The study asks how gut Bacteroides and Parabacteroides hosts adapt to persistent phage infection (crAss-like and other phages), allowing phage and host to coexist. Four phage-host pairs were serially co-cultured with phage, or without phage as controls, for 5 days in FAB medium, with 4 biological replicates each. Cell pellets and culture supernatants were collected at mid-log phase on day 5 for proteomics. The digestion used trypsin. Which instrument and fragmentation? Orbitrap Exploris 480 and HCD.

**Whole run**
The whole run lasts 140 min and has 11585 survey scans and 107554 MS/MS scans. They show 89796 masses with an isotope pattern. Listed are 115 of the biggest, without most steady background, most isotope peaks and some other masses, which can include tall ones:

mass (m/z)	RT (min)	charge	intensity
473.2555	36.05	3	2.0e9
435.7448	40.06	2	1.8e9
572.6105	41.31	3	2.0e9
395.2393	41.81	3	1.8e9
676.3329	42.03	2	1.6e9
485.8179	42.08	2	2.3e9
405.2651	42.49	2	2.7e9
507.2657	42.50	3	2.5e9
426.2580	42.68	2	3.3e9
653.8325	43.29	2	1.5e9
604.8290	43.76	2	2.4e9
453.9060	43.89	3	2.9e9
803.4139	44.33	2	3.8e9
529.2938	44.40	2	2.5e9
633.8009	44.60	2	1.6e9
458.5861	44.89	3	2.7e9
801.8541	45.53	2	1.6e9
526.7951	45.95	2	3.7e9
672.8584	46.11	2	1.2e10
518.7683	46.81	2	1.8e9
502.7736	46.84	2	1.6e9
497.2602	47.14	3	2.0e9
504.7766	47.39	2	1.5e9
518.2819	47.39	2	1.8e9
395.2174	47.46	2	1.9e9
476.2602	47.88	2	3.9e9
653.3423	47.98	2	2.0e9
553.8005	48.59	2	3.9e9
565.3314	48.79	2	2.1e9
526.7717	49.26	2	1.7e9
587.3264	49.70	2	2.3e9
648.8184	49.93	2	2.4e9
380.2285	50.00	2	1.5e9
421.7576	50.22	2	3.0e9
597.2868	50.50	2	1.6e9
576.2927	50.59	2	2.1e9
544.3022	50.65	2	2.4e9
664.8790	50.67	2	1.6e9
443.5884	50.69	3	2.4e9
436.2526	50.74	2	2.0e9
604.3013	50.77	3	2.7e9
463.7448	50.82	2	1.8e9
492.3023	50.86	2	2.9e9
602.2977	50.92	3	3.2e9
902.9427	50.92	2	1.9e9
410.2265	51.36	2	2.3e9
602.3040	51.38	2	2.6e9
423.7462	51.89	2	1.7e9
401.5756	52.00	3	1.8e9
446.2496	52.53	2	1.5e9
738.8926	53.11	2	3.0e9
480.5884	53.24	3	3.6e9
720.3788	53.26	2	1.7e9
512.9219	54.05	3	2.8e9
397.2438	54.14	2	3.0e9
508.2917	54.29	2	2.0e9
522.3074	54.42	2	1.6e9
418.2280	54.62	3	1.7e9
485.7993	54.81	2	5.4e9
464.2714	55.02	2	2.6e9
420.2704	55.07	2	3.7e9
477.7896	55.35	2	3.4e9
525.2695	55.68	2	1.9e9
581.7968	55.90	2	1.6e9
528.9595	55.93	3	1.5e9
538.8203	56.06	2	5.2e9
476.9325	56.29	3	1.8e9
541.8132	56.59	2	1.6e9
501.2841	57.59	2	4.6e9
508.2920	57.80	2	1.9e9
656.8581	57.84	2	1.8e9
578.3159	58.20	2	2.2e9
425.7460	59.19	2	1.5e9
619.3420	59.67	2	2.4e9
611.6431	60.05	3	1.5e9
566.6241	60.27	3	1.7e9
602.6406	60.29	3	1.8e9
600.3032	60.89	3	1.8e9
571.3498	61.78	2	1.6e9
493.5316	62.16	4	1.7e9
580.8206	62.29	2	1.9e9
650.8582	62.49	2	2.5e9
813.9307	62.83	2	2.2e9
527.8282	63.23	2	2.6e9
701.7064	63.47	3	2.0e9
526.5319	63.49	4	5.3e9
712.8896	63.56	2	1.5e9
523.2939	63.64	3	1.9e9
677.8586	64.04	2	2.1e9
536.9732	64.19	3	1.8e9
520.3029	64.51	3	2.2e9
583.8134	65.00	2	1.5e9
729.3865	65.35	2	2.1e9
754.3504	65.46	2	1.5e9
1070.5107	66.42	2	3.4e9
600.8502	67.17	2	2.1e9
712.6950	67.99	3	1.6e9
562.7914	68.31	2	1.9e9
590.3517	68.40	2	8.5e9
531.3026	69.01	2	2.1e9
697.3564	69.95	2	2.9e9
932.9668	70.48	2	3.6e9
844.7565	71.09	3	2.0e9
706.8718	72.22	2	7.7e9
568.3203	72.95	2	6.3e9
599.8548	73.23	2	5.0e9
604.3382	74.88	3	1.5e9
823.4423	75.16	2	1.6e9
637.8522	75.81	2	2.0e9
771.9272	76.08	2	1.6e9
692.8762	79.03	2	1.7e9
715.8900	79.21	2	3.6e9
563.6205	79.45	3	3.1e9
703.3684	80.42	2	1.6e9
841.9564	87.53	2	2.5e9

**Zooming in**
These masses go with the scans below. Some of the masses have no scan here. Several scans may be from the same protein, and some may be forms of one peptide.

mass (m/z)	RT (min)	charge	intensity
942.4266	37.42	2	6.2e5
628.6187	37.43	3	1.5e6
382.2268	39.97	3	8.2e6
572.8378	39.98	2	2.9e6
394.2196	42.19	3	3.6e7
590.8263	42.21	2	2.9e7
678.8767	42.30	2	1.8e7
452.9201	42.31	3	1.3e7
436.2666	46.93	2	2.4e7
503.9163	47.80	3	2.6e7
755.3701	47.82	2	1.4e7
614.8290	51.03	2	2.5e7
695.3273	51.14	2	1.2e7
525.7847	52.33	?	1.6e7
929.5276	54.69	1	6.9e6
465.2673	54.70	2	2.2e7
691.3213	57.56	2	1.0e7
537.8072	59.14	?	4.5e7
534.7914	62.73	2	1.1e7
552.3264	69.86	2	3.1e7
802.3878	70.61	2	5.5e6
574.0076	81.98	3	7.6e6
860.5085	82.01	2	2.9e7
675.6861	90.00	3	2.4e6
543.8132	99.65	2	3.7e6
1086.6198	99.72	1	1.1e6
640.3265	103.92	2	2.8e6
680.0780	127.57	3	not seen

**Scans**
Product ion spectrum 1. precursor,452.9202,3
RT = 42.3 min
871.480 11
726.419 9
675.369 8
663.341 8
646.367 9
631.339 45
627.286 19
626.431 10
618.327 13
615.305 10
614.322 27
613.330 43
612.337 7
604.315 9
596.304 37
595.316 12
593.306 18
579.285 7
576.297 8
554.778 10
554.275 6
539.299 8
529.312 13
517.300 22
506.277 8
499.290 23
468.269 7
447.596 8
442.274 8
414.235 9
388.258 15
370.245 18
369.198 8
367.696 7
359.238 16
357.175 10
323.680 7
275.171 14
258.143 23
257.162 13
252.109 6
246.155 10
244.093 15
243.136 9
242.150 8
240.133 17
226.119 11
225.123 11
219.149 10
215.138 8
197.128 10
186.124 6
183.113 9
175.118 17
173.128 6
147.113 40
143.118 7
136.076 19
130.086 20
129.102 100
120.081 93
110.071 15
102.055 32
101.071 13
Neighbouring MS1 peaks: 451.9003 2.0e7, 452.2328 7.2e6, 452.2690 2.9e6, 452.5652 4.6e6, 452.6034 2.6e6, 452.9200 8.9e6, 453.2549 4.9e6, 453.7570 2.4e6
Assignment: KQIENLNELQK, firm
Fragment annotation:
- 147.113: y1+
- 275.171: y2+
- 388.258: y3+
- 517.300: y4+
- 631.339: y5+
- 257.162: b2+
- 370.245: b3+
- 499.290: b4+
- 613.330: b5+
- 726.419: b6+
- 129.102: y1-H2O+
- 130.086: y1-NH3+
- 258.143: y2-NH3+
- 614.322: y5-NH3+
- 240.133: b2-NH3+
- 120.081: b2-H2O++
- 595.316: b5-H2O+
- 596.304: b5-NH3+
- 215.138: int IE-CO
- 225.123: int IE-H2O
- 242.150: int QI
- 243.136: int IE
- 244.093: int EN
- 357.175: int IEN
- 101.071: imm Q
- 102.055: imm E

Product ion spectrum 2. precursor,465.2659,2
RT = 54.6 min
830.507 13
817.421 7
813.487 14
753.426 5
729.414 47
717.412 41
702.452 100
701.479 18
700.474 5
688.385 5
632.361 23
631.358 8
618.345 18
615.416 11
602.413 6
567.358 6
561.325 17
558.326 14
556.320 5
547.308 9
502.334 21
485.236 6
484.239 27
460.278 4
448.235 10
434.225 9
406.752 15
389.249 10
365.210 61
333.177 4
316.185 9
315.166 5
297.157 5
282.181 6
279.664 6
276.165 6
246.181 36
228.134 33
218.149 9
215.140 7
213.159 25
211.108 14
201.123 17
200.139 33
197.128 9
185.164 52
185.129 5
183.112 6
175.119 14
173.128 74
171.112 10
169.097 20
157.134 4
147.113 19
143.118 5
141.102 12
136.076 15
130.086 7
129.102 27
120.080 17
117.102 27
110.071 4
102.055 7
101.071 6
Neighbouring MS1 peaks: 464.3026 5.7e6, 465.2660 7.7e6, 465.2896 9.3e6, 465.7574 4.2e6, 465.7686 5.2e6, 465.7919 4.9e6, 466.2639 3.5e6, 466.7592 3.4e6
Assignment: SLPAISDVK, good
Fragment annotation:
- 147.113: y1+
- 246.181: y2+
- 448.235: y4+
- 561.325: y5+
- 632.361: y6+
- 729.414: y7+
- 365.210: y7++
- 201.123: b2+
- 129.102: y1-H2O+
- 130.086: y1-NH3+
- 183.112: b2-H2O+
- 173.128: a2+
- 282.181: int LPA
- 484.239: int PAISD
Probable co-eluting peptide: VIVAITDAK/2 at m/z 465.29, with b2+ 213.159, y2+ 218.149, y3+ 333.177, y4+ 434.225, y5+ 547.308, y6+ 618.345, y7+ 717.412

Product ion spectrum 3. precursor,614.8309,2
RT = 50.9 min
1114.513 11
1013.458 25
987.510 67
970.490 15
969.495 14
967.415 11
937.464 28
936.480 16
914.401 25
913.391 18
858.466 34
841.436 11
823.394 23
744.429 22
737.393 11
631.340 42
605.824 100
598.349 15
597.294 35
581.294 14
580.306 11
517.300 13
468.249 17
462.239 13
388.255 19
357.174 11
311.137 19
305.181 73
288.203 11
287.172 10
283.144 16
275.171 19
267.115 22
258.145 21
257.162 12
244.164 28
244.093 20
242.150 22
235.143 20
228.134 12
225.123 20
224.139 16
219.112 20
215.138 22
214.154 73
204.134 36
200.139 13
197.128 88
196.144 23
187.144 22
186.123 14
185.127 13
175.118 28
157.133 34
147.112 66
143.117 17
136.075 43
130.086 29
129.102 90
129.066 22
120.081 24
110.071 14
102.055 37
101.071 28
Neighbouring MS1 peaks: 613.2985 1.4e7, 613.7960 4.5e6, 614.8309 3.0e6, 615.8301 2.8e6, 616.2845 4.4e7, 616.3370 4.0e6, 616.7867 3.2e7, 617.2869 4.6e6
Against scan 1, this peptide measures about 128.09 Da lighter. Shared peaks include scan 1's y1+, y2+, y3+, y4+ and y5+. Moved by the same mass: that scan's b3+ to 242.150 (b2+ here).
Assignment: QIENLNELQK, firm
Fragment annotation:
- 147.112: y1+
- 275.171: y2+
- 388.255: y3+
- 517.300: y4+
- 631.340: y5+
- 744.429: y6+
- 858.466: y7+
- 987.510: y8+
- 242.150: b2+
- 129.102: y1-H2O+
- 130.086: y1-NH3+
- 257.162: y2-H2O+
- 258.145: y2-NH3+
- 841.436: y7-NH3+
- 969.495: y8-H2O+
- 970.490: y8-NH3+
- 224.139: b2-H2O+
- 225.123: b2-NH3+
- 580.306: b5-H2O+
- 581.294: b5-NH3+
- 823.394: b7-H2O+
- 936.480: b8-H2O+
- 937.464: b8-NH3+
- 101.071: a1+
- 214.154: a2+
- 605.824: parent-H2O++
- 200.139: int NL-CO
- 228.134: int NL
- 244.093: int EN
- 357.174: int IEN
- 102.055: imm E

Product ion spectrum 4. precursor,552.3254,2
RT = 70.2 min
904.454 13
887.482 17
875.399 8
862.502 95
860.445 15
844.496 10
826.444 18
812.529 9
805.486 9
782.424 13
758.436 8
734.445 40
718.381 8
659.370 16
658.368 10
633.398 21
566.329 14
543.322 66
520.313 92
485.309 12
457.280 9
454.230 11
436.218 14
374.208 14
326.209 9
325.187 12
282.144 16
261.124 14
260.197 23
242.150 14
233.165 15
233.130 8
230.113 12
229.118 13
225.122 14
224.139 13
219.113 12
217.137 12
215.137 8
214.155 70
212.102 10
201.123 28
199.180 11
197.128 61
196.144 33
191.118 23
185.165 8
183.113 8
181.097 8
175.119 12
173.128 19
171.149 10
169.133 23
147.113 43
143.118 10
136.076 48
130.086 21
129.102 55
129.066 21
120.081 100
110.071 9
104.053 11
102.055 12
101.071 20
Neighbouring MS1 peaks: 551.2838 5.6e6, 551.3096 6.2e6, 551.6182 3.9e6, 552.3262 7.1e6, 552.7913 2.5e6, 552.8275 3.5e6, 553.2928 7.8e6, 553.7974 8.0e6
Assignment: QIGATLPYLK, firm
Fragment annotation:
- 147.113: y1+
- 260.197: y2+
- 520.313: y4+
- 633.398: y5+
- 734.445: y6+
- 805.486: y7+
- 862.502: y8+
- 242.150: b2+
- 129.102: y1-H2O+
- 130.086: y1-NH3+
- 844.496: y8-H2O+
- 224.139: b2-H2O+
- 225.122: b2-NH3+
- 282.144: b3-NH3+
- 454.230: b5-NH3+
- 566.329: b6-H2O+
- 826.444: b8-H2O+
- 101.071: a1+
- 214.155: a2+
- 543.322: parent-H2O++
- 129.066: int GA
- 197.128: int TL-H2O
- 212.102: int GAT-H2O
- 215.137: int TL
- 230.113: int GAT
- 233.130: int PY-CO
- 261.124: int PY
- 374.208: int LPY
- 136.076: imm Y

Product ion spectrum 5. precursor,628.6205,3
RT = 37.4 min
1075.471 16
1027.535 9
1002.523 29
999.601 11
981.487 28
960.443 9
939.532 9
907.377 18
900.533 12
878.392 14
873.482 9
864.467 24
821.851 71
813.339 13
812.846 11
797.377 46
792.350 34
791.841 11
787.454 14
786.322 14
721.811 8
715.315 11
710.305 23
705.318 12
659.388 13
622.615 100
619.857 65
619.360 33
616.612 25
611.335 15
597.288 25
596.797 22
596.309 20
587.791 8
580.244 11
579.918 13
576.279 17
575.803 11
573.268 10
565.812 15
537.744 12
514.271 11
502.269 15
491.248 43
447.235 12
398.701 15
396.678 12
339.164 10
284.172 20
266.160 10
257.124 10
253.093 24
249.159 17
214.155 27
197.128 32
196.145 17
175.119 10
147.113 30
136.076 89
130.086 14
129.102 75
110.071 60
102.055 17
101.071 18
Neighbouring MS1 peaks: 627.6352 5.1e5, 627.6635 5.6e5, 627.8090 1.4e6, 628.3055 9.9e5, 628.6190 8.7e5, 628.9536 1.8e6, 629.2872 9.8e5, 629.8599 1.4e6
Assignment: QLAERTDYDSEEYHK, firm
Fragment annotation:
- 147.113: y1+
- 284.172: y2+
- 447.235: y3+
- 576.279: y4+
- 705.318: y5+
- 792.350: y6+
- 396.678: y6++
- 907.377: y7+
- 721.811: y11++
- 821.851: y13++
- 878.392: y14++
- 129.102: y1-H2O+
- 130.086: y1-NH3+
- 266.160: y2-H2O+
- 812.846: y13-H2O++
- 813.339: y13-NH3++
- 797.377: b7-NH3+
- 398.701: b7-H2O++
- 960.443: b8-NH3+
- 1075.471: b9-NH3+
- 537.744: b9-H2O++
- 710.305: b12-H2O++
- 791.841: b13-H2O++
- 101.071: a1+
- 214.155: a2+
- 622.615: parent-H2O+++
- 102.055: imm E
- 110.071: imm H
- 136.076: imm Y

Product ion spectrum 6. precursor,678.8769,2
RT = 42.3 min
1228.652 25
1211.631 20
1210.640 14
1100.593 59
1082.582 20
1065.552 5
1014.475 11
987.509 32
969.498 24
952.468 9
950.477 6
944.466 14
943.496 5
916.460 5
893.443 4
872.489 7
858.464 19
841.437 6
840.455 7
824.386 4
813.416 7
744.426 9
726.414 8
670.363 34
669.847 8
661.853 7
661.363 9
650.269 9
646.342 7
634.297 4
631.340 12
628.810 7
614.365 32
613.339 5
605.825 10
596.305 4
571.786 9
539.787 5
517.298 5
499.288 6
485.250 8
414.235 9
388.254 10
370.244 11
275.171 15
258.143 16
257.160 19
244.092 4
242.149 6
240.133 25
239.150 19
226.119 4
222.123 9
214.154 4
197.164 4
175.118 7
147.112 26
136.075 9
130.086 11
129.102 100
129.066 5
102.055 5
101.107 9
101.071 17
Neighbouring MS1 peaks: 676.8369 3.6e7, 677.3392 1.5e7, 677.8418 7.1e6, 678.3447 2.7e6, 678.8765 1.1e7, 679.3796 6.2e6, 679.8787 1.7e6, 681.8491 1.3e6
Same neutral mass as scan 1, at another charge and at about the same time. The peaks in common include scan 1's b3+, b4+, b6+, y1+, y2+, y3+, y4+ and y5+.
Assignment: KQIENLNELQK, firm
Fragment annotation:
- 147.112: y1+
- 275.171: y2+
- 388.254: y3+
- 517.298: y4+
- 631.340: y5+
- 744.426: y6+
- 858.464: y7+
- 987.509: y8+
- 1100.593: y9+
- 1228.652: y10+
- 257.160: b2+
- 370.244: b3+
- 499.288: b4+
- 726.414: b6+
- 840.455: b7+
- 969.498: b8+
- 485.250: b8++
- 1082.582: b9+
- 1210.640: b10+
- 605.825: b10++
- 129.102: y1-H2O+
- 130.086: y1-NH3+
- 258.143: y2-NH3+
- 841.437: y7-NH3+
- 1211.631: y10-NH3+
- 239.150: b2-H2O+
- 240.133: b2-NH3+
- 596.305: b5-NH3+
- 952.468: b8-NH3+
- 1065.552: b9-NH3+
- 101.107: a1+
- 670.363: parent-NH3++
- 214.154: int QI-CO
- 242.149: int QI
- 244.092: int EN
- 101.071: imm Q
- 102.055: imm E

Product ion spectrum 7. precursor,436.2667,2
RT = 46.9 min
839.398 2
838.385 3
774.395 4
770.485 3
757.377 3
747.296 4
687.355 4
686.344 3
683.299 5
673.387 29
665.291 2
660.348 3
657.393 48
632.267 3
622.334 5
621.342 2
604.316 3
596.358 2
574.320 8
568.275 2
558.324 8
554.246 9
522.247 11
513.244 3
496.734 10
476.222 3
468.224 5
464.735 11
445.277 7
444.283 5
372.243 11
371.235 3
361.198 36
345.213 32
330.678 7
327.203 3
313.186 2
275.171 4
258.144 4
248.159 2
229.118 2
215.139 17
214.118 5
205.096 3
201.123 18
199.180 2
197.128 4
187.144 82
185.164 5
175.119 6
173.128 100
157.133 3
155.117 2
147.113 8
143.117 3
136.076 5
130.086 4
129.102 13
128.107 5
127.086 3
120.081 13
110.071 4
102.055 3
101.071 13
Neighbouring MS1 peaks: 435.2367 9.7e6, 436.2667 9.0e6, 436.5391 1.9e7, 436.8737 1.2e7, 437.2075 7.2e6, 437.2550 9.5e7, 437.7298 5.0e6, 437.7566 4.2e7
Assignment: TIVNVPTK, firm
Fragment annotation:
- 147.113: y1+
- 248.159: y2+
- 345.213: y3+
- 444.283: y4+
- 558.324: y5+
- 657.393: y6+
- 215.139: b2+
- 129.102: y1-H2O+
- 130.086: y1-NH3+
- 327.203: y3-H2O+
- 197.128: b2-H2O+
- 187.144: a2+
- 313.186: int VNV

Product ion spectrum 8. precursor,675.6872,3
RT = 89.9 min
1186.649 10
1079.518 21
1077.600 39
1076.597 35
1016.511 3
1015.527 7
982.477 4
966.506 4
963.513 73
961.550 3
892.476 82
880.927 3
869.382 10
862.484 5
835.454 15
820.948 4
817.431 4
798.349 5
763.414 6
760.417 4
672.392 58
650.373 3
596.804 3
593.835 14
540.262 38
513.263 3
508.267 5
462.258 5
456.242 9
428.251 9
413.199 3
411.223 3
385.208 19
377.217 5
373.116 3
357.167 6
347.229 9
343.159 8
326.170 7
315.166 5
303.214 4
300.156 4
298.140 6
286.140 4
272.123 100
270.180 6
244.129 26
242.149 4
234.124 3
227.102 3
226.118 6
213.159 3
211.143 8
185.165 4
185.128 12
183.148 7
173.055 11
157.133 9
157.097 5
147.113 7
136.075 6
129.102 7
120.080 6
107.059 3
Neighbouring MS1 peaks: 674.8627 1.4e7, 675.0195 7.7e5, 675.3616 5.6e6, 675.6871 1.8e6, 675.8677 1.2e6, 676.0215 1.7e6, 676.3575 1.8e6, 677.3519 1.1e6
Assignment: EC[Carbamidomethyl]TIGYLPQVMILSDKR via the M+2 peak, tentative
Fragment annotation:
- 303.214: y2+
- 862.484: y7+
- 961.550: y8+
- 1186.649: y10+
- 593.835: y10++
- 650.373: y11++
- 760.417: y13++
- 373.116: b3-H2O+
- 136.075: imm Y

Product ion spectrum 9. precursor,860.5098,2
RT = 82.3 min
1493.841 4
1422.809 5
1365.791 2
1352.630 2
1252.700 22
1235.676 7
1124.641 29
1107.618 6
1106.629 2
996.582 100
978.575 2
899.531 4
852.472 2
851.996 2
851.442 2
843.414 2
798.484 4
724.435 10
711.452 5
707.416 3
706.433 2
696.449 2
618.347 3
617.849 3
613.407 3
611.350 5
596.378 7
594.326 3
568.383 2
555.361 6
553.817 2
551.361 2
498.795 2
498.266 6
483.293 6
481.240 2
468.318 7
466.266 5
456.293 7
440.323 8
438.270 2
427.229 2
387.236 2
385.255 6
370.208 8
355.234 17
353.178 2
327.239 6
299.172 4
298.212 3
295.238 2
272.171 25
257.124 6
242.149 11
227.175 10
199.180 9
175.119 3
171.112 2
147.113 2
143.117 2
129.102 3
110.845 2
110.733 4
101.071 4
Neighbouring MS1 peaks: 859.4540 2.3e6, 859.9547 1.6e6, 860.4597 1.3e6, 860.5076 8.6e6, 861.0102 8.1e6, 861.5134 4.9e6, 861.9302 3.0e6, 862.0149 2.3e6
Assignment: ILAGLQQPTSGVVAIPR, firm
Fragment annotation:
- 175.119: y1+
- 272.171: y2+
- 385.255: y3+
- 456.293: y4+
- 555.361: y5+
- 711.452: y7+
- 798.484: y8+
- 899.531: y9+
- 996.582: y10+
- 498.795: y10++
- 1124.641: y11+
- 1252.700: y12+
- 1365.791: y13+
- 1422.809: y14+
- 1493.841: y15+
- 227.175: b2+
- 298.212: b3+
- 355.234: b4+
- 468.318: b5+
- 596.378: b6+
- 724.435: b7+
- 978.575: y10-H2O+
- 1106.629: y11-H2O+
- 1107.618: y11-NH3+
- 553.817: y11-H2O++
- 1235.676: y12-NH3+
- 617.849: y12-H2O++
- 199.180: a2+
- 327.239: a4+
- 440.323: a5+
- 568.383: a6+
- 851.996: parent-NH3++
- 143.117: int GL-CO
- 171.112: int GL
- 242.149: int LQ
- 257.124: int QQ
- 299.172: int GLQ
- 370.208: int LQQ
- 427.229: int GLQQ
- 101.071: imm Q
- 618.347: y12-H2O++ M+1

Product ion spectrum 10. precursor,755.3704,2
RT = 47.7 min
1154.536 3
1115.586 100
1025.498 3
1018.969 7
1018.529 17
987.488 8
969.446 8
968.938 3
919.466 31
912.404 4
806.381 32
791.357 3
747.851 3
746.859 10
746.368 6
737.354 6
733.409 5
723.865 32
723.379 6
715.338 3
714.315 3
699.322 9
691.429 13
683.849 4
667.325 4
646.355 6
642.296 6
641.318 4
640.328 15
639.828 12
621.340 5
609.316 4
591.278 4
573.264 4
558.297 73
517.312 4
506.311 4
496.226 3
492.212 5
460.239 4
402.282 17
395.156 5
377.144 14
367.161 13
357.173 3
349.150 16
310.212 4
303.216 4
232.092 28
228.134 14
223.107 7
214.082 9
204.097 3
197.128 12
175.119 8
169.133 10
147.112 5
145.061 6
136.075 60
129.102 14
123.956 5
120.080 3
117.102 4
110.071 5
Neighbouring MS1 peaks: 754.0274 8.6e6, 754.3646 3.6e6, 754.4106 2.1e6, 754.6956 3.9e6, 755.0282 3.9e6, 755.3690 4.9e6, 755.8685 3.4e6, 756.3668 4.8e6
Assignment: SGSYPVIC[Carbamidomethyl]EDVRK, firm
Fragment annotation:
- 147.112: y1+
- 303.216: y2+
- 402.282: y3+
- 517.312: y4+
- 646.355: y5+
- 806.381: y6+
- 919.466: y7+
- 460.239: y7++
- 1018.529: y8+
- 1115.586: y9+
- 558.297: y9++
- 639.828: y10++
- 145.061: b2+
- 232.092: b3+
- 395.156: b4+
- 492.212: b5+
- 591.278: b6+
- 129.102: y1-H2O+
- 214.082: b3-H2O+
- 377.144: b4-H2O+
- 573.264: b6-H2O+
- 204.097: a3+
- 367.161: a4+
- 746.368: parent-H2O++
- 746.859: parent-NH3++
- 169.133: int PV-CO
- 197.128: int PV
- 310.212: int PVI
- 714.315: int PVIC[Carbamidomethyl]ED
- 136.075: imm Y
- 640.328: y10++ M+1

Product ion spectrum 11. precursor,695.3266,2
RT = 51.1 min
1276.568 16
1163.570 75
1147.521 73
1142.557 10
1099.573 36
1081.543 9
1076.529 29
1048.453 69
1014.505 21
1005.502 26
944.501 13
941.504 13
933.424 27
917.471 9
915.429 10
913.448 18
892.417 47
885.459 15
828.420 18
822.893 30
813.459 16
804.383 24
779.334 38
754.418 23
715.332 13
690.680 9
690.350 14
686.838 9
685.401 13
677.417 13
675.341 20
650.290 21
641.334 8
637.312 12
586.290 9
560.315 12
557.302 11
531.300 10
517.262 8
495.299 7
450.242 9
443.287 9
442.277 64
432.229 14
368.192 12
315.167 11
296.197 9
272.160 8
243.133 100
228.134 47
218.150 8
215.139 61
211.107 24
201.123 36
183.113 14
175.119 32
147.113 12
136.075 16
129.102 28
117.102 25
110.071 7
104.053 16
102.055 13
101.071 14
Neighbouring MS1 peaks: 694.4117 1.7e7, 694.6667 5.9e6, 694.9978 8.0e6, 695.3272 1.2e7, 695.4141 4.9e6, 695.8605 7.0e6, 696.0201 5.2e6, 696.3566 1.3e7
Assignment: IEVDEEDNSALR, firm
Fragment annotation:
- 175.119: y1+
- 560.315: y5+
- 675.341: y6+
- 804.383: y7+
- 933.424: y8+
- 1048.453: y9+
- 1147.521: y10+
- 1276.568: y11+
- 243.133: b2+
- 215.139: a2+
- 272.160: int SAL
- 102.055: imm E
Probable co-eluting peptide: GVRQEALMEQMQKDPAVR/3 at m/z 696.02, with y4+ 442.277, y5+ 557.302, b6+ 641.334, y6+ 685.401, b7+ 754.418, y7+ 813.459, b8+ 885.459, y8+ 944.501, b9+ 1014.505, b10+ 1142.557

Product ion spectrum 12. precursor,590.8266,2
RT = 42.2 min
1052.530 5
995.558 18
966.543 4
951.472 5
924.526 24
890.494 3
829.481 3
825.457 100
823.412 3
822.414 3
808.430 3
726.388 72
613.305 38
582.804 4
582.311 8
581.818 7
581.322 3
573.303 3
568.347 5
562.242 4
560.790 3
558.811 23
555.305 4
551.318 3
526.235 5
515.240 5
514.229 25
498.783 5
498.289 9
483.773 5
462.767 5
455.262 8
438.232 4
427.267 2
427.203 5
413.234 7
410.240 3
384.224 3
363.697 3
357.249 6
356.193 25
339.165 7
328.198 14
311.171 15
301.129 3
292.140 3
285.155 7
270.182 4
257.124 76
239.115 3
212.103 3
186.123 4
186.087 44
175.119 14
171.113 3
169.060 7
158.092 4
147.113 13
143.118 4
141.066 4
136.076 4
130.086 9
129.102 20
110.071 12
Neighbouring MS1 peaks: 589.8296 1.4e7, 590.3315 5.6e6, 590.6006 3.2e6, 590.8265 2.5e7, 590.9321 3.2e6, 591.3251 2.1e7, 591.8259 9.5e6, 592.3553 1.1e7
Assignment: ANAVVLVSHDR, firm
Fragment annotation:
- 175.119: y1+
- 427.203: y3+
- 613.305: y5+
- 726.388: y6+
- 363.697: y6++
- 825.457: y7+
- 413.234: y7++
- 924.526: y8+
- 462.767: y8++
- 995.558: y9+
- 498.289: y9++
- 555.305: y10++
- 186.087: b2+
- 257.124: b3+
- 356.193: b4+
- 455.262: b5+
- 568.347: b6+
- 808.430: y7-NH3+
- 169.060: b2-NH3+
- 239.115: b3-H2O+
- 339.165: b4-NH3+
- 438.232: b5-NH3+
- 551.318: b6-NH3+
- 158.092: a2+
- 328.198: a4+
- 427.267: a5+
- 581.818: parent-H2O++
- 582.311: parent-NH3++
- 143.118: int AV-CO
- 171.113: int AV
- 270.182: int AVV
- 285.155: int NAV
- 384.224: int NAVV
- 110.071: imm H

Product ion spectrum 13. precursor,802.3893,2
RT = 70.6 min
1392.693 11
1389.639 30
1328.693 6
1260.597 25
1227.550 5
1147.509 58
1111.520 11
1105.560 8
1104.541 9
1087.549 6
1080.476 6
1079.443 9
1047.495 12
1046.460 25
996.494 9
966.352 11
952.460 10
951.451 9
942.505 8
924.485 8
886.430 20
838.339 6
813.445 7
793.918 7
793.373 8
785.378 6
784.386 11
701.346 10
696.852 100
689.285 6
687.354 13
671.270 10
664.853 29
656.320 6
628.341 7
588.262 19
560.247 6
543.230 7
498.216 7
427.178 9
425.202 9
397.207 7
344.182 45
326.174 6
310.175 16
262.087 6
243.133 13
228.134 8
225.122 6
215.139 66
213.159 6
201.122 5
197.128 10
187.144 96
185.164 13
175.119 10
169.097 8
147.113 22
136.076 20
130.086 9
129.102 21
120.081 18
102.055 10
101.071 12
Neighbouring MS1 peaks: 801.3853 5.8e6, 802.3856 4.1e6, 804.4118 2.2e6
Assignment: TIEITC[Carbamidomethyl]GQIYDYK, firm
Fragment annotation:
- 147.113: y1+
- 310.175: y2+
- 425.202: y3+
- 588.262: y4+
- 701.346: y5+
- 886.430: y7+
- 1046.460: y8+
- 1147.509: y9+
- 1260.597: y10+
- 1389.639: y11+
- 215.139: b2+
- 344.182: b3+
- 129.102: y1-H2O+
- 130.086: y1-NH3+
- 197.128: b2-H2O+
- 326.174: b3-H2O+
- 187.144: a2+
- 793.373: parent-H2O++
- 225.122: int IE-H2O
- 243.133: int IE
- 262.087: int TC[Carbamidomethyl]
- 101.071: imm Q
- 102.055: imm E
- 136.076: imm Y

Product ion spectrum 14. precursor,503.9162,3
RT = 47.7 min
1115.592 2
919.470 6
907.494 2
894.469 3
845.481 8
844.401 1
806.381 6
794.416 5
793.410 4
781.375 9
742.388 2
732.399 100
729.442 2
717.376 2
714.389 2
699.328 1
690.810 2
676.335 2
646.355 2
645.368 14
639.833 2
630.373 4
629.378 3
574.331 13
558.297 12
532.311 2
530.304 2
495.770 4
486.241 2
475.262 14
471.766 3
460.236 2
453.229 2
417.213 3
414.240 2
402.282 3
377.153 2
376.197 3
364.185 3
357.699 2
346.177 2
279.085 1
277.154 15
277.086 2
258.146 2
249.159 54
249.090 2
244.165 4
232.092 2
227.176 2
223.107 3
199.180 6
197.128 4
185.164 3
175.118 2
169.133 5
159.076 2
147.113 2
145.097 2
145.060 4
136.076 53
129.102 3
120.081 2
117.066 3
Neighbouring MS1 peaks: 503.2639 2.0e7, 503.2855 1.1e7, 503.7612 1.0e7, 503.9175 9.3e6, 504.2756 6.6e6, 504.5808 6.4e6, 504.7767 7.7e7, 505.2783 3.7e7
The same neutral mass as scan 10, in a different charge state and at about the same time. The peaks in common include that scan's y3+, y5+, y6+, y7+, y7++, y9+, y9++ and y10++.
Assignment: SGSYPVIC[Carbamidomethyl]EDVRK, firm
Fragment annotation:
- 147.113: y1+
- 402.282: y3+
- 646.355: y5+
- 806.381: y6+
- 919.470: y7+
- 460.236: y7++
- 1115.592: y9+
- 558.297: y9++
- 639.833: y10++
- 145.060: b2+
- 232.092: b3+
- 129.102: y1-H2O+
- 377.153: b4-H2O+
- 117.066: a2+
- 136.076: imm Y
Probable co-eluting peptide: YLSAVVNSR/2 at m/z 504.78, with y1+ 175.118, b2+ 277.154, b3+ 364.185, y3+ 376.197, y4+ 475.262, y5+ 574.331, y6+ 645.368, y7+ 732.399, y8+ 845.481

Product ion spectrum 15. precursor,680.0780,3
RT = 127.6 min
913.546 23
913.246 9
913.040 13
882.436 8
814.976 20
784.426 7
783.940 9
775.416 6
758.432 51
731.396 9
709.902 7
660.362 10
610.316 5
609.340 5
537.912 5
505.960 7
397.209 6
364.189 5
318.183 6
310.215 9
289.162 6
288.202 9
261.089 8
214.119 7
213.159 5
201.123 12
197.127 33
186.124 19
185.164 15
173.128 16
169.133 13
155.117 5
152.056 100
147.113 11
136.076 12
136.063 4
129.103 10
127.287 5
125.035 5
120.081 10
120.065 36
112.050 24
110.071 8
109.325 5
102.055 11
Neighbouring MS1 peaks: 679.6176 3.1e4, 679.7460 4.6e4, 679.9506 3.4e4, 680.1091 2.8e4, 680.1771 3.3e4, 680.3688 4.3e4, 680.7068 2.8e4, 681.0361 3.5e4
Assignment: no confident match

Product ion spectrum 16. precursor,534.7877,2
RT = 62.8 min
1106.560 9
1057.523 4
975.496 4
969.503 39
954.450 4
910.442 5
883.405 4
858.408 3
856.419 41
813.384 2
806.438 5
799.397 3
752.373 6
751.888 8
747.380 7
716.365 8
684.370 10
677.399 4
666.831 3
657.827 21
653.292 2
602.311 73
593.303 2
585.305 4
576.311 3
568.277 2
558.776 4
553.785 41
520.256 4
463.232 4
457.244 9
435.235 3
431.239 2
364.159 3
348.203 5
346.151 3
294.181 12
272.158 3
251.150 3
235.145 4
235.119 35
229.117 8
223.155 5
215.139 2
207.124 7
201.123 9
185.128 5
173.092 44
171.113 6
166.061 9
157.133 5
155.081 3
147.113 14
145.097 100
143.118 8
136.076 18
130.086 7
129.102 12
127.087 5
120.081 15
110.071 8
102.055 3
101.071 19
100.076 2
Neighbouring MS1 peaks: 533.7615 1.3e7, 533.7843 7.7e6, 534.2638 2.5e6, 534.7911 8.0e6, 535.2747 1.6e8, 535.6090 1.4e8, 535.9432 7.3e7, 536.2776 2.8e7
Assignment: VYEFGGGIVK, fair; or VYEFGGGLVK, speculative
Fragment annotation for the first candidate:
- 147.113: y1+
- 677.399: y7+
- 806.438: y8+
- 969.503: y9+
- 653.292: b6+
- 129.102: y1-H2O+
- 130.086: y1-NH3+
- 235.145: a2+
- 102.055: imm E
- 120.081: imm F
- 136.076: imm Y
Probable co-eluting peptide: TAVEPHIGDVQYFK/3 at m/z 535.27, with b2+ 173.092, b3+ 272.158, y2+ 294.181, y3+ 457.244, y4+ 585.305, y5+ 684.370, y6+ 799.397, y7+ 856.419, y9+ 1106.560

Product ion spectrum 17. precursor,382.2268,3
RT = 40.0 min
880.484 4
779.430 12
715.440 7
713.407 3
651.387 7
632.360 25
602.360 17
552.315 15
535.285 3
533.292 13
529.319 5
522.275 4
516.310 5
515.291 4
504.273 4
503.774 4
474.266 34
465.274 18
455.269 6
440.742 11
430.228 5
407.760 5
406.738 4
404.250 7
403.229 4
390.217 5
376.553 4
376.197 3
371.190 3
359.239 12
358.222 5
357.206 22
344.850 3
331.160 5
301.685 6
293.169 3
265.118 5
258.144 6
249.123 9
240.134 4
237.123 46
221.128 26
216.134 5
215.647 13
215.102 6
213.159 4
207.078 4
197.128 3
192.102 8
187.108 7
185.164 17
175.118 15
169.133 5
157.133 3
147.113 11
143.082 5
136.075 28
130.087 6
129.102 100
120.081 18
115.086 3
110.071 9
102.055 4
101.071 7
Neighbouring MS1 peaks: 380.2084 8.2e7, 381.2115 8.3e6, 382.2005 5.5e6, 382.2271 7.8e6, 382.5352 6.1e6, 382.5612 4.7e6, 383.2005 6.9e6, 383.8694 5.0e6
Assignment: SKDVLKDAIR, firm
Fragment annotation:
- 175.118: y1+
- 359.239: y3+
- 474.266: y4+
- 602.360: y5+
- 301.685: y5++
- 715.440: y6+
- 358.222: y6++
- 407.760: y7++
- 465.274: y8++
- 529.319: y9++
- 216.134: b2+
- 331.160: b3+
- 430.228: b4+
- 293.169: y5-NH3++
- 376.553: parent-NH3+++
Probable co-eluting peptide: TYTFVEKEK/3 at m/z 382.20, with y1+ 147.113, b2+ 265.118, y3+ 404.250, y4+ 533.292, y5+ 632.360, y6+ 779.430

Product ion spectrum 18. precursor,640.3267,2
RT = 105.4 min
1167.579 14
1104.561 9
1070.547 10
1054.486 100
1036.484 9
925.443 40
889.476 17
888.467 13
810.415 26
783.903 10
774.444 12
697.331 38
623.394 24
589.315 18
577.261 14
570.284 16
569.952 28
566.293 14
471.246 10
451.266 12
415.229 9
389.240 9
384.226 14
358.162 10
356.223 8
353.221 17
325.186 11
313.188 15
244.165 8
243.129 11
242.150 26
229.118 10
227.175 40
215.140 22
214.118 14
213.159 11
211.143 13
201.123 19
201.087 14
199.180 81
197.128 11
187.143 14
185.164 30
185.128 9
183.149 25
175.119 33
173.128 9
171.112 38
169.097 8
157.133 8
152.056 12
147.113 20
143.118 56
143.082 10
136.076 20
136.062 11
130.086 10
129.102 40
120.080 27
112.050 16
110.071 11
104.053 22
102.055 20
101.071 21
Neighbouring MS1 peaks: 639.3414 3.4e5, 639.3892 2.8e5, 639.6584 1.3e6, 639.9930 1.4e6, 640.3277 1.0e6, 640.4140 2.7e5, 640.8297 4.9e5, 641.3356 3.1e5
Assignment: no confident match
A peptide near this m/z would explain some peaks: LLEDIMDYIR/2 at m/z 640.84, with y1+ 175.119, b2+ 227.175, y3+ 451.266, b4+ 471.246, y4+ 566.293, y5+ 697.331, y6+ 810.415, y7+ 925.443, y8+ 1054.486

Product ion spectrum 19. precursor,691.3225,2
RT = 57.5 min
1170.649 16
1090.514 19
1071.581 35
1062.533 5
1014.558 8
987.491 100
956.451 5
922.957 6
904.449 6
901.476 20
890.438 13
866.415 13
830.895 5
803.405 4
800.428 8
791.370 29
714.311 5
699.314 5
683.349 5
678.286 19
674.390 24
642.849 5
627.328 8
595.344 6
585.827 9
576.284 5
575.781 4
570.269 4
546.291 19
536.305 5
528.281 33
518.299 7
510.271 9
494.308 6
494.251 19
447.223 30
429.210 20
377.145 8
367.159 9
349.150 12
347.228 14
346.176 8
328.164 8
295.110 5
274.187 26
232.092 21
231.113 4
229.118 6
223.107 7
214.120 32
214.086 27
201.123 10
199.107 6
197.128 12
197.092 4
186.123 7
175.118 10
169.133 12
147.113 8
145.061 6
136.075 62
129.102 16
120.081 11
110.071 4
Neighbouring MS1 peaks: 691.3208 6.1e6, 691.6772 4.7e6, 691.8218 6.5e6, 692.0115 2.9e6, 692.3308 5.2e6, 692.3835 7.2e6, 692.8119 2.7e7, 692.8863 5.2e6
Relative to scan 10, the neutral mass is about 128.10 Da lighter. The peaks in common include scan 10's b2+ and b3+. Shifted by that mass: that scan's y2+ to 175.118 (y1+ here), y3+ to 274.187 (y2+ here), y6+ to 678.286 (y5+ here), y7+ to 791.370 (y6+ here), y8+ to 890.438 (y7+ here).
Assignment: SGSYPVIC[Carbamidomethyl]EDVR, firm
Fragment annotation:
- 175.118: y1+
- 274.187: y2+
- 678.286: y5+
- 791.370: y6+
- 890.438: y7+
- 987.491: y8+
- 494.251: y8++
- 575.781: y9++
- 145.061: b2+
- 232.092: b3+
- 377.145: b4-H2O+
- 447.223: int SYPV
- 714.311: int PVIC[Carbamidomethyl]ED
- 136.075: imm Y
- 576.284: y9++ M+1

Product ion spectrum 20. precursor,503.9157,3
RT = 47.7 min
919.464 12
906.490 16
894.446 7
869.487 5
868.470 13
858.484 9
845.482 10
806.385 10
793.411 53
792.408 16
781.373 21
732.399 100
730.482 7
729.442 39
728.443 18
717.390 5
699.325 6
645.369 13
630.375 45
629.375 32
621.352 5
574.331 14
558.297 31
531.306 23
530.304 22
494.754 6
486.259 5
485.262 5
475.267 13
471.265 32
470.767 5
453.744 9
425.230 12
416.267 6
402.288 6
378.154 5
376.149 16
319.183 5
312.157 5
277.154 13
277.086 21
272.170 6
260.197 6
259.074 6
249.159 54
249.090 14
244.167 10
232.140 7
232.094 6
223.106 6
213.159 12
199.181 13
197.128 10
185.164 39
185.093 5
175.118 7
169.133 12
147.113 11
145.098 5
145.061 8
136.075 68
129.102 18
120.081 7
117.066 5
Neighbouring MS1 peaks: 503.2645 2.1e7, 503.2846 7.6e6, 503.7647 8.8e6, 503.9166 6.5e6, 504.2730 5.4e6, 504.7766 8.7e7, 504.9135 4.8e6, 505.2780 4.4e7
Same neutral mass as scan 10, at another charge and at about the same time. Recurring here: scan 10's b2+, b3+, y1+, y6+, y7+ and y9++.
Assignment: SGSYPVIC[Carbamidomethyl]EDVRK, firm
Fragment annotation:
- 147.113: y1+
- 806.385: y6+
- 919.464: y7+
- 558.297: y9++
- 145.061: b2+
- 232.094: b3+
- 129.102: y1-H2O+
- 117.066: a2+
- 136.075: imm Y
Probable co-eluting peptide: YLSAVVNSR/2 at m/z 504.78, with y1+ 175.118, b2+ 277.154, y5+ 574.331, y6+ 645.369, y7+ 732.399, y8+ 845.482

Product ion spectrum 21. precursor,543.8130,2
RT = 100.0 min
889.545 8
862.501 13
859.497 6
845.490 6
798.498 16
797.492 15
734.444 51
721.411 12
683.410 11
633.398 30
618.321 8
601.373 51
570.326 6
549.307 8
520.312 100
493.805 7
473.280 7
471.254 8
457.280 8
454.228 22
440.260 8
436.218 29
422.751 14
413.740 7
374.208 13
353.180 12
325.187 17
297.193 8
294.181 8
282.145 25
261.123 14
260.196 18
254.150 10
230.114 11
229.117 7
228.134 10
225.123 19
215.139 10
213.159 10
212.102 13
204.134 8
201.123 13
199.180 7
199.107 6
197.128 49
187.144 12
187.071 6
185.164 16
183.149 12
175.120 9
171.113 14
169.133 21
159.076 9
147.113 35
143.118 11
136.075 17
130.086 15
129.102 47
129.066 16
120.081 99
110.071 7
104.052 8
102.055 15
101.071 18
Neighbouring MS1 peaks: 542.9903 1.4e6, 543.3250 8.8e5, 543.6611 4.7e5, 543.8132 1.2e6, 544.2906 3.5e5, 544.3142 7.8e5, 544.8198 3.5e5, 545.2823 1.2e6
Relative to scan 4, this peptide measures about 17.02 Da lighter. Shared peaks include scan 4's y1+, y2+, y4+, y5+, y6+ and y8+. Moved by the same mass: scan 4's b2+ to 225.123.
Assignment: [Gln->pyro-Glu]-QIGATLPYLK, firm
Fragment annotation:
- 147.113: y1+
- 260.196: y2+
- 520.312: y4+
- 633.398: y5+
- 734.444: y6+
- 862.501: y8+
- 225.123: b2+
- 282.145: b3+
- 353.180: b4+
- 454.228: b5+
- 129.102: y1-H2O+
- 130.086: y1-NH3+
- 422.751: y8-H2O++
- 436.218: b5-H2O+
- 549.307: b6-H2O+
- 197.128: a2+
- 254.150: a3+
- 325.187: a4+
- 129.066: int GA
- 143.118: int IG-CO
- 171.113: int IG
- 187.144: int TL-CO
- 212.102: int GAT-H2O
- 215.139: int TL
- 230.114: int GAT
- 261.123: int PY
- 374.208: int LPY
- 101.071: imm Q
- 136.075: imm Y
Probable co-eluting peptide: VIKDNLFPVPPLFK/3 at m/z 542.99, with b2+ 213.159, y2+ 294.181, b5+ 570.326, y5+ 601.373, b6+ 683.410, y7+ 797.492

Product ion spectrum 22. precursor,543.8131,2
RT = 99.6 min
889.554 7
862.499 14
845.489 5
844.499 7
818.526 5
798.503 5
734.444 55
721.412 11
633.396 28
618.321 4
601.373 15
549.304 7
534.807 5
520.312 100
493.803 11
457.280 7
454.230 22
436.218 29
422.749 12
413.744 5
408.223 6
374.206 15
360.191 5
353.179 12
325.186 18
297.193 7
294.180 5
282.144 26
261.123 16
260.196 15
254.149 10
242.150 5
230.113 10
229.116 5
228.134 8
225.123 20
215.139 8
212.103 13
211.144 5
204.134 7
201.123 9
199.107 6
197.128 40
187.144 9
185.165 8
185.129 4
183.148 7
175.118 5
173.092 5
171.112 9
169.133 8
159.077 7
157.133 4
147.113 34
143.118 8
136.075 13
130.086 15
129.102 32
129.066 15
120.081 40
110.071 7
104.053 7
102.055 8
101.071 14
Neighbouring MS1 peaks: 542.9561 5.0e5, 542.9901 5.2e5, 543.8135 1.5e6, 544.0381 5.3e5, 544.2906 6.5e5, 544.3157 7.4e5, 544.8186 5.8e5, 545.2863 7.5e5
Same precursor as scan 21 and at about the same time. Shared peaks include that scan's b4+, b5+, y1+, y2+, y4+, y5+, y6+ and y8+.
Assignment: [Gln->pyro-Glu]-QIGATLPYLK, firm
Fragment annotation:
- 147.113: y1+
- 260.196: y2+
- 520.312: y4+
- 633.396: y5+
- 734.444: y6+
- 862.499: y8+
- 225.123: b2+
- 282.144: b3+
- 353.179: b4+
- 454.230: b5+
- 129.102: y1-H2O+
- 130.086: y1-NH3+
- 844.499: y8-H2O+
- 422.749: y8-H2O++
- 436.218: b5-H2O+
- 549.304: b6-H2O+
- 197.128: a2+
- 254.149: a3+
- 325.186: a4+
- 534.807: parent-H2O++
- 129.066: int GA
- 143.118: int IG-CO
- 171.112: int IG
- 173.092: int AT
- 183.148: int LP-CO
- 187.144: int TL-CO
- 211.144: int LP
- 212.103: int GAT-H2O
- 215.139: int TL
- 230.113: int GAT
- 242.150: int IGA
- 261.123: int PY
- 374.206: int LPY
- 101.071: imm Q
- 136.075: imm Y

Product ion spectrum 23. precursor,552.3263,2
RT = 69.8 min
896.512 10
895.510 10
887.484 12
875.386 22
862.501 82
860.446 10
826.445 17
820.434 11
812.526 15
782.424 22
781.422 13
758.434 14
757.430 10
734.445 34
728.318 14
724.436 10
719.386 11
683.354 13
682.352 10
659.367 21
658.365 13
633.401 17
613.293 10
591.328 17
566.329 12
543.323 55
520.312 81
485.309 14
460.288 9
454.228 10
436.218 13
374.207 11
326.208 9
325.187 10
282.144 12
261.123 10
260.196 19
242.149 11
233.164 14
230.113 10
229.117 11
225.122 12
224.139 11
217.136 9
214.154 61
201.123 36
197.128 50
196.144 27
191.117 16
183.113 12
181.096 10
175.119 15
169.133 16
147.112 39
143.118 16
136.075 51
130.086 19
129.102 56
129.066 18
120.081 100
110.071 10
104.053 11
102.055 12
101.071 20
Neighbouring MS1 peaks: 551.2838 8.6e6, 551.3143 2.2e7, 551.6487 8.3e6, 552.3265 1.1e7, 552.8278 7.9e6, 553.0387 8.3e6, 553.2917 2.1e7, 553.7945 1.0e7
The same precursor as scan 4 and at about the same time. Shared peaks include scan 4's b2+, y1+, y2+, y4+, y5+, y6+ and y8+.
Assignment: QIGATLPYLK, firm
Fragment annotation:
- 147.112: y1+
- 260.196: y2+
- 520.312: y4+
- 633.401: y5+
- 734.445: y6+
- 862.501: y8+
- 242.149: b2+
- 129.102: y1-H2O+
- 130.086: y1-NH3+
- 224.139: b2-H2O+
- 225.122: b2-NH3+
- 282.144: b3-NH3+
- 454.228: b5-NH3+
- 566.329: b6-H2O+
- 826.445: b8-H2O+
- 101.071: a1+
- 214.154: a2+
- 543.323: parent-H2O++
- 129.066: int GA
- 230.113: int GAT
- 261.123: int PY
- 374.207: int LPY
- 136.075: imm Y
Probable co-eluting peptide: RPELDAVIVANNIAR/3 at m/z 550.98, with y1+ 175.119, y6+ 658.365, b6+ 682.352, y7+ 757.430, b7+ 781.422

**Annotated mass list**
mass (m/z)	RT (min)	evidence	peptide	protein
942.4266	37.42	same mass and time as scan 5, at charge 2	QLAERTDYDSEEYHK	Probable ATP-binding protein YbiT (A0AB37MD97)
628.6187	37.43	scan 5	QLAERTDYDSEEYHK	Probable ATP-binding protein YbiT (A0AB37MD97)
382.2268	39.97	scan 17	SKDVLKDAIR	Probable ATP-binding protein YbiT (A0AB37MD97)
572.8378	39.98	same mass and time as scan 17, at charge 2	SKDVLKDAIR	Probable ATP-binding protein YbiT (A0AB37MD97)
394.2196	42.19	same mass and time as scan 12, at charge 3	ANAVVLVSHDR	Probable ATP-binding protein YbiT (A0AB37MD97)
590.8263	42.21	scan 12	ANAVVLVSHDR	Probable ATP-binding protein YbiT (A0AB37MD97)
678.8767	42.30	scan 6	KQIENLNELQK	Probable ATP-binding protein YbiT (A0AB37MD97)
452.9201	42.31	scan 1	KQIENLNELQK	Probable ATP-binding protein YbiT (A0AB37MD97)
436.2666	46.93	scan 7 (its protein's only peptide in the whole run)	TIVNVPTK	YitT family protein (A0A139LFP7) (rests on one peptide)
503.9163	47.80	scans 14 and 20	SGSYPVIC[Carbamidomethyl]EDVRK	Probable ATP-binding protein YbiT (A0AB37MD97)
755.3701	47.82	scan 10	SGSYPVIC[Carbamidomethyl]EDVRK	Probable ATP-binding protein YbiT (A0AB37MD97)
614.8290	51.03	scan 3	QIENLNELQK	Probable ATP-binding protein YbiT (A0AB37MD97)
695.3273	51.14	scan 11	IEVDEEDNSALR	Probable ATP-binding protein YbiT (A0AB37MD97)
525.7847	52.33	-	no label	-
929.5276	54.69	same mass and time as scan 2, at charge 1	SLPAISDVK	Rhamnulose-1-phosphate aldolase (A0A414LD51)
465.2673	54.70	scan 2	SLPAISDVK	Rhamnulose-1-phosphate aldolase (A0A414LD51)
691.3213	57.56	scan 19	SGSYPVIC[Carbamidomethyl]EDVR	Probable ATP-binding protein YbiT (A0AB37MD97)
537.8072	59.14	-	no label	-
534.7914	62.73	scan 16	VYEFGGGIVK (I or L uncertain)	Probable ATP-binding protein YbiT (A0AB37MD97)
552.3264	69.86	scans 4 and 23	QIGATLPYLK	Rhamnulose-1-phosphate aldolase (A0A414LD51)
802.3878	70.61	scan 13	TIEITC[Carbamidomethyl]GQIYDYK	Probable ATP-binding protein YbiT (A0AB37MD97)
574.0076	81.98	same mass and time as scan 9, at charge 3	ILAGLQQPTSGVVAIPR	Probable ATP-binding protein YbiT (A0AB37MD97)
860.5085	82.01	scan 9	ILAGLQQPTSGVVAIPR	Probable ATP-binding protein YbiT (A0AB37MD97)
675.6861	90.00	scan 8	EC[Carbamidomethyl]TIGYLPQVMILSDKR via the M+2 peak (only a guess)	Probable ATP-binding protein YbiT (A0AB37MD97), if the peptide is right
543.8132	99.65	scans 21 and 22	[Gln->pyro-Glu]-QIGATLPYLK	Rhamnulose-1-phosphate aldolase (A0A414LD51)
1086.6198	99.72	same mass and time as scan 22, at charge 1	[Gln->pyro-Glu]-QIGATLPYLK	Rhamnulose-1-phosphate aldolase (A0A414LD51)
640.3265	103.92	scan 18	no label	-
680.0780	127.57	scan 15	no label	-

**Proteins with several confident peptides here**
- Scans 1, 3, 5, 6, 9, 10, 11, 12, 13, 14, 16, 17, 19 and 20: 11 peptides of Probable ATP-binding protein YbiT (DWZ32_11085, A0AB37MD97, Bacteroides intestinalis). These scans cover residues 46-62, 105-119, 210-220, 230-242, 303-314, 323-335, 480-489, 512-521 and 534-544 of its 653 residues. Scan 8 may belong here too.
- Scans 2, 4, 21, 22 and 23: 2 peptides of Rhamnulose-1-phosphate aldolase (DW712_09120, A0A414LD51, Bacteroides intestinalis). These scans cover residues 52-70 of its 269 residues.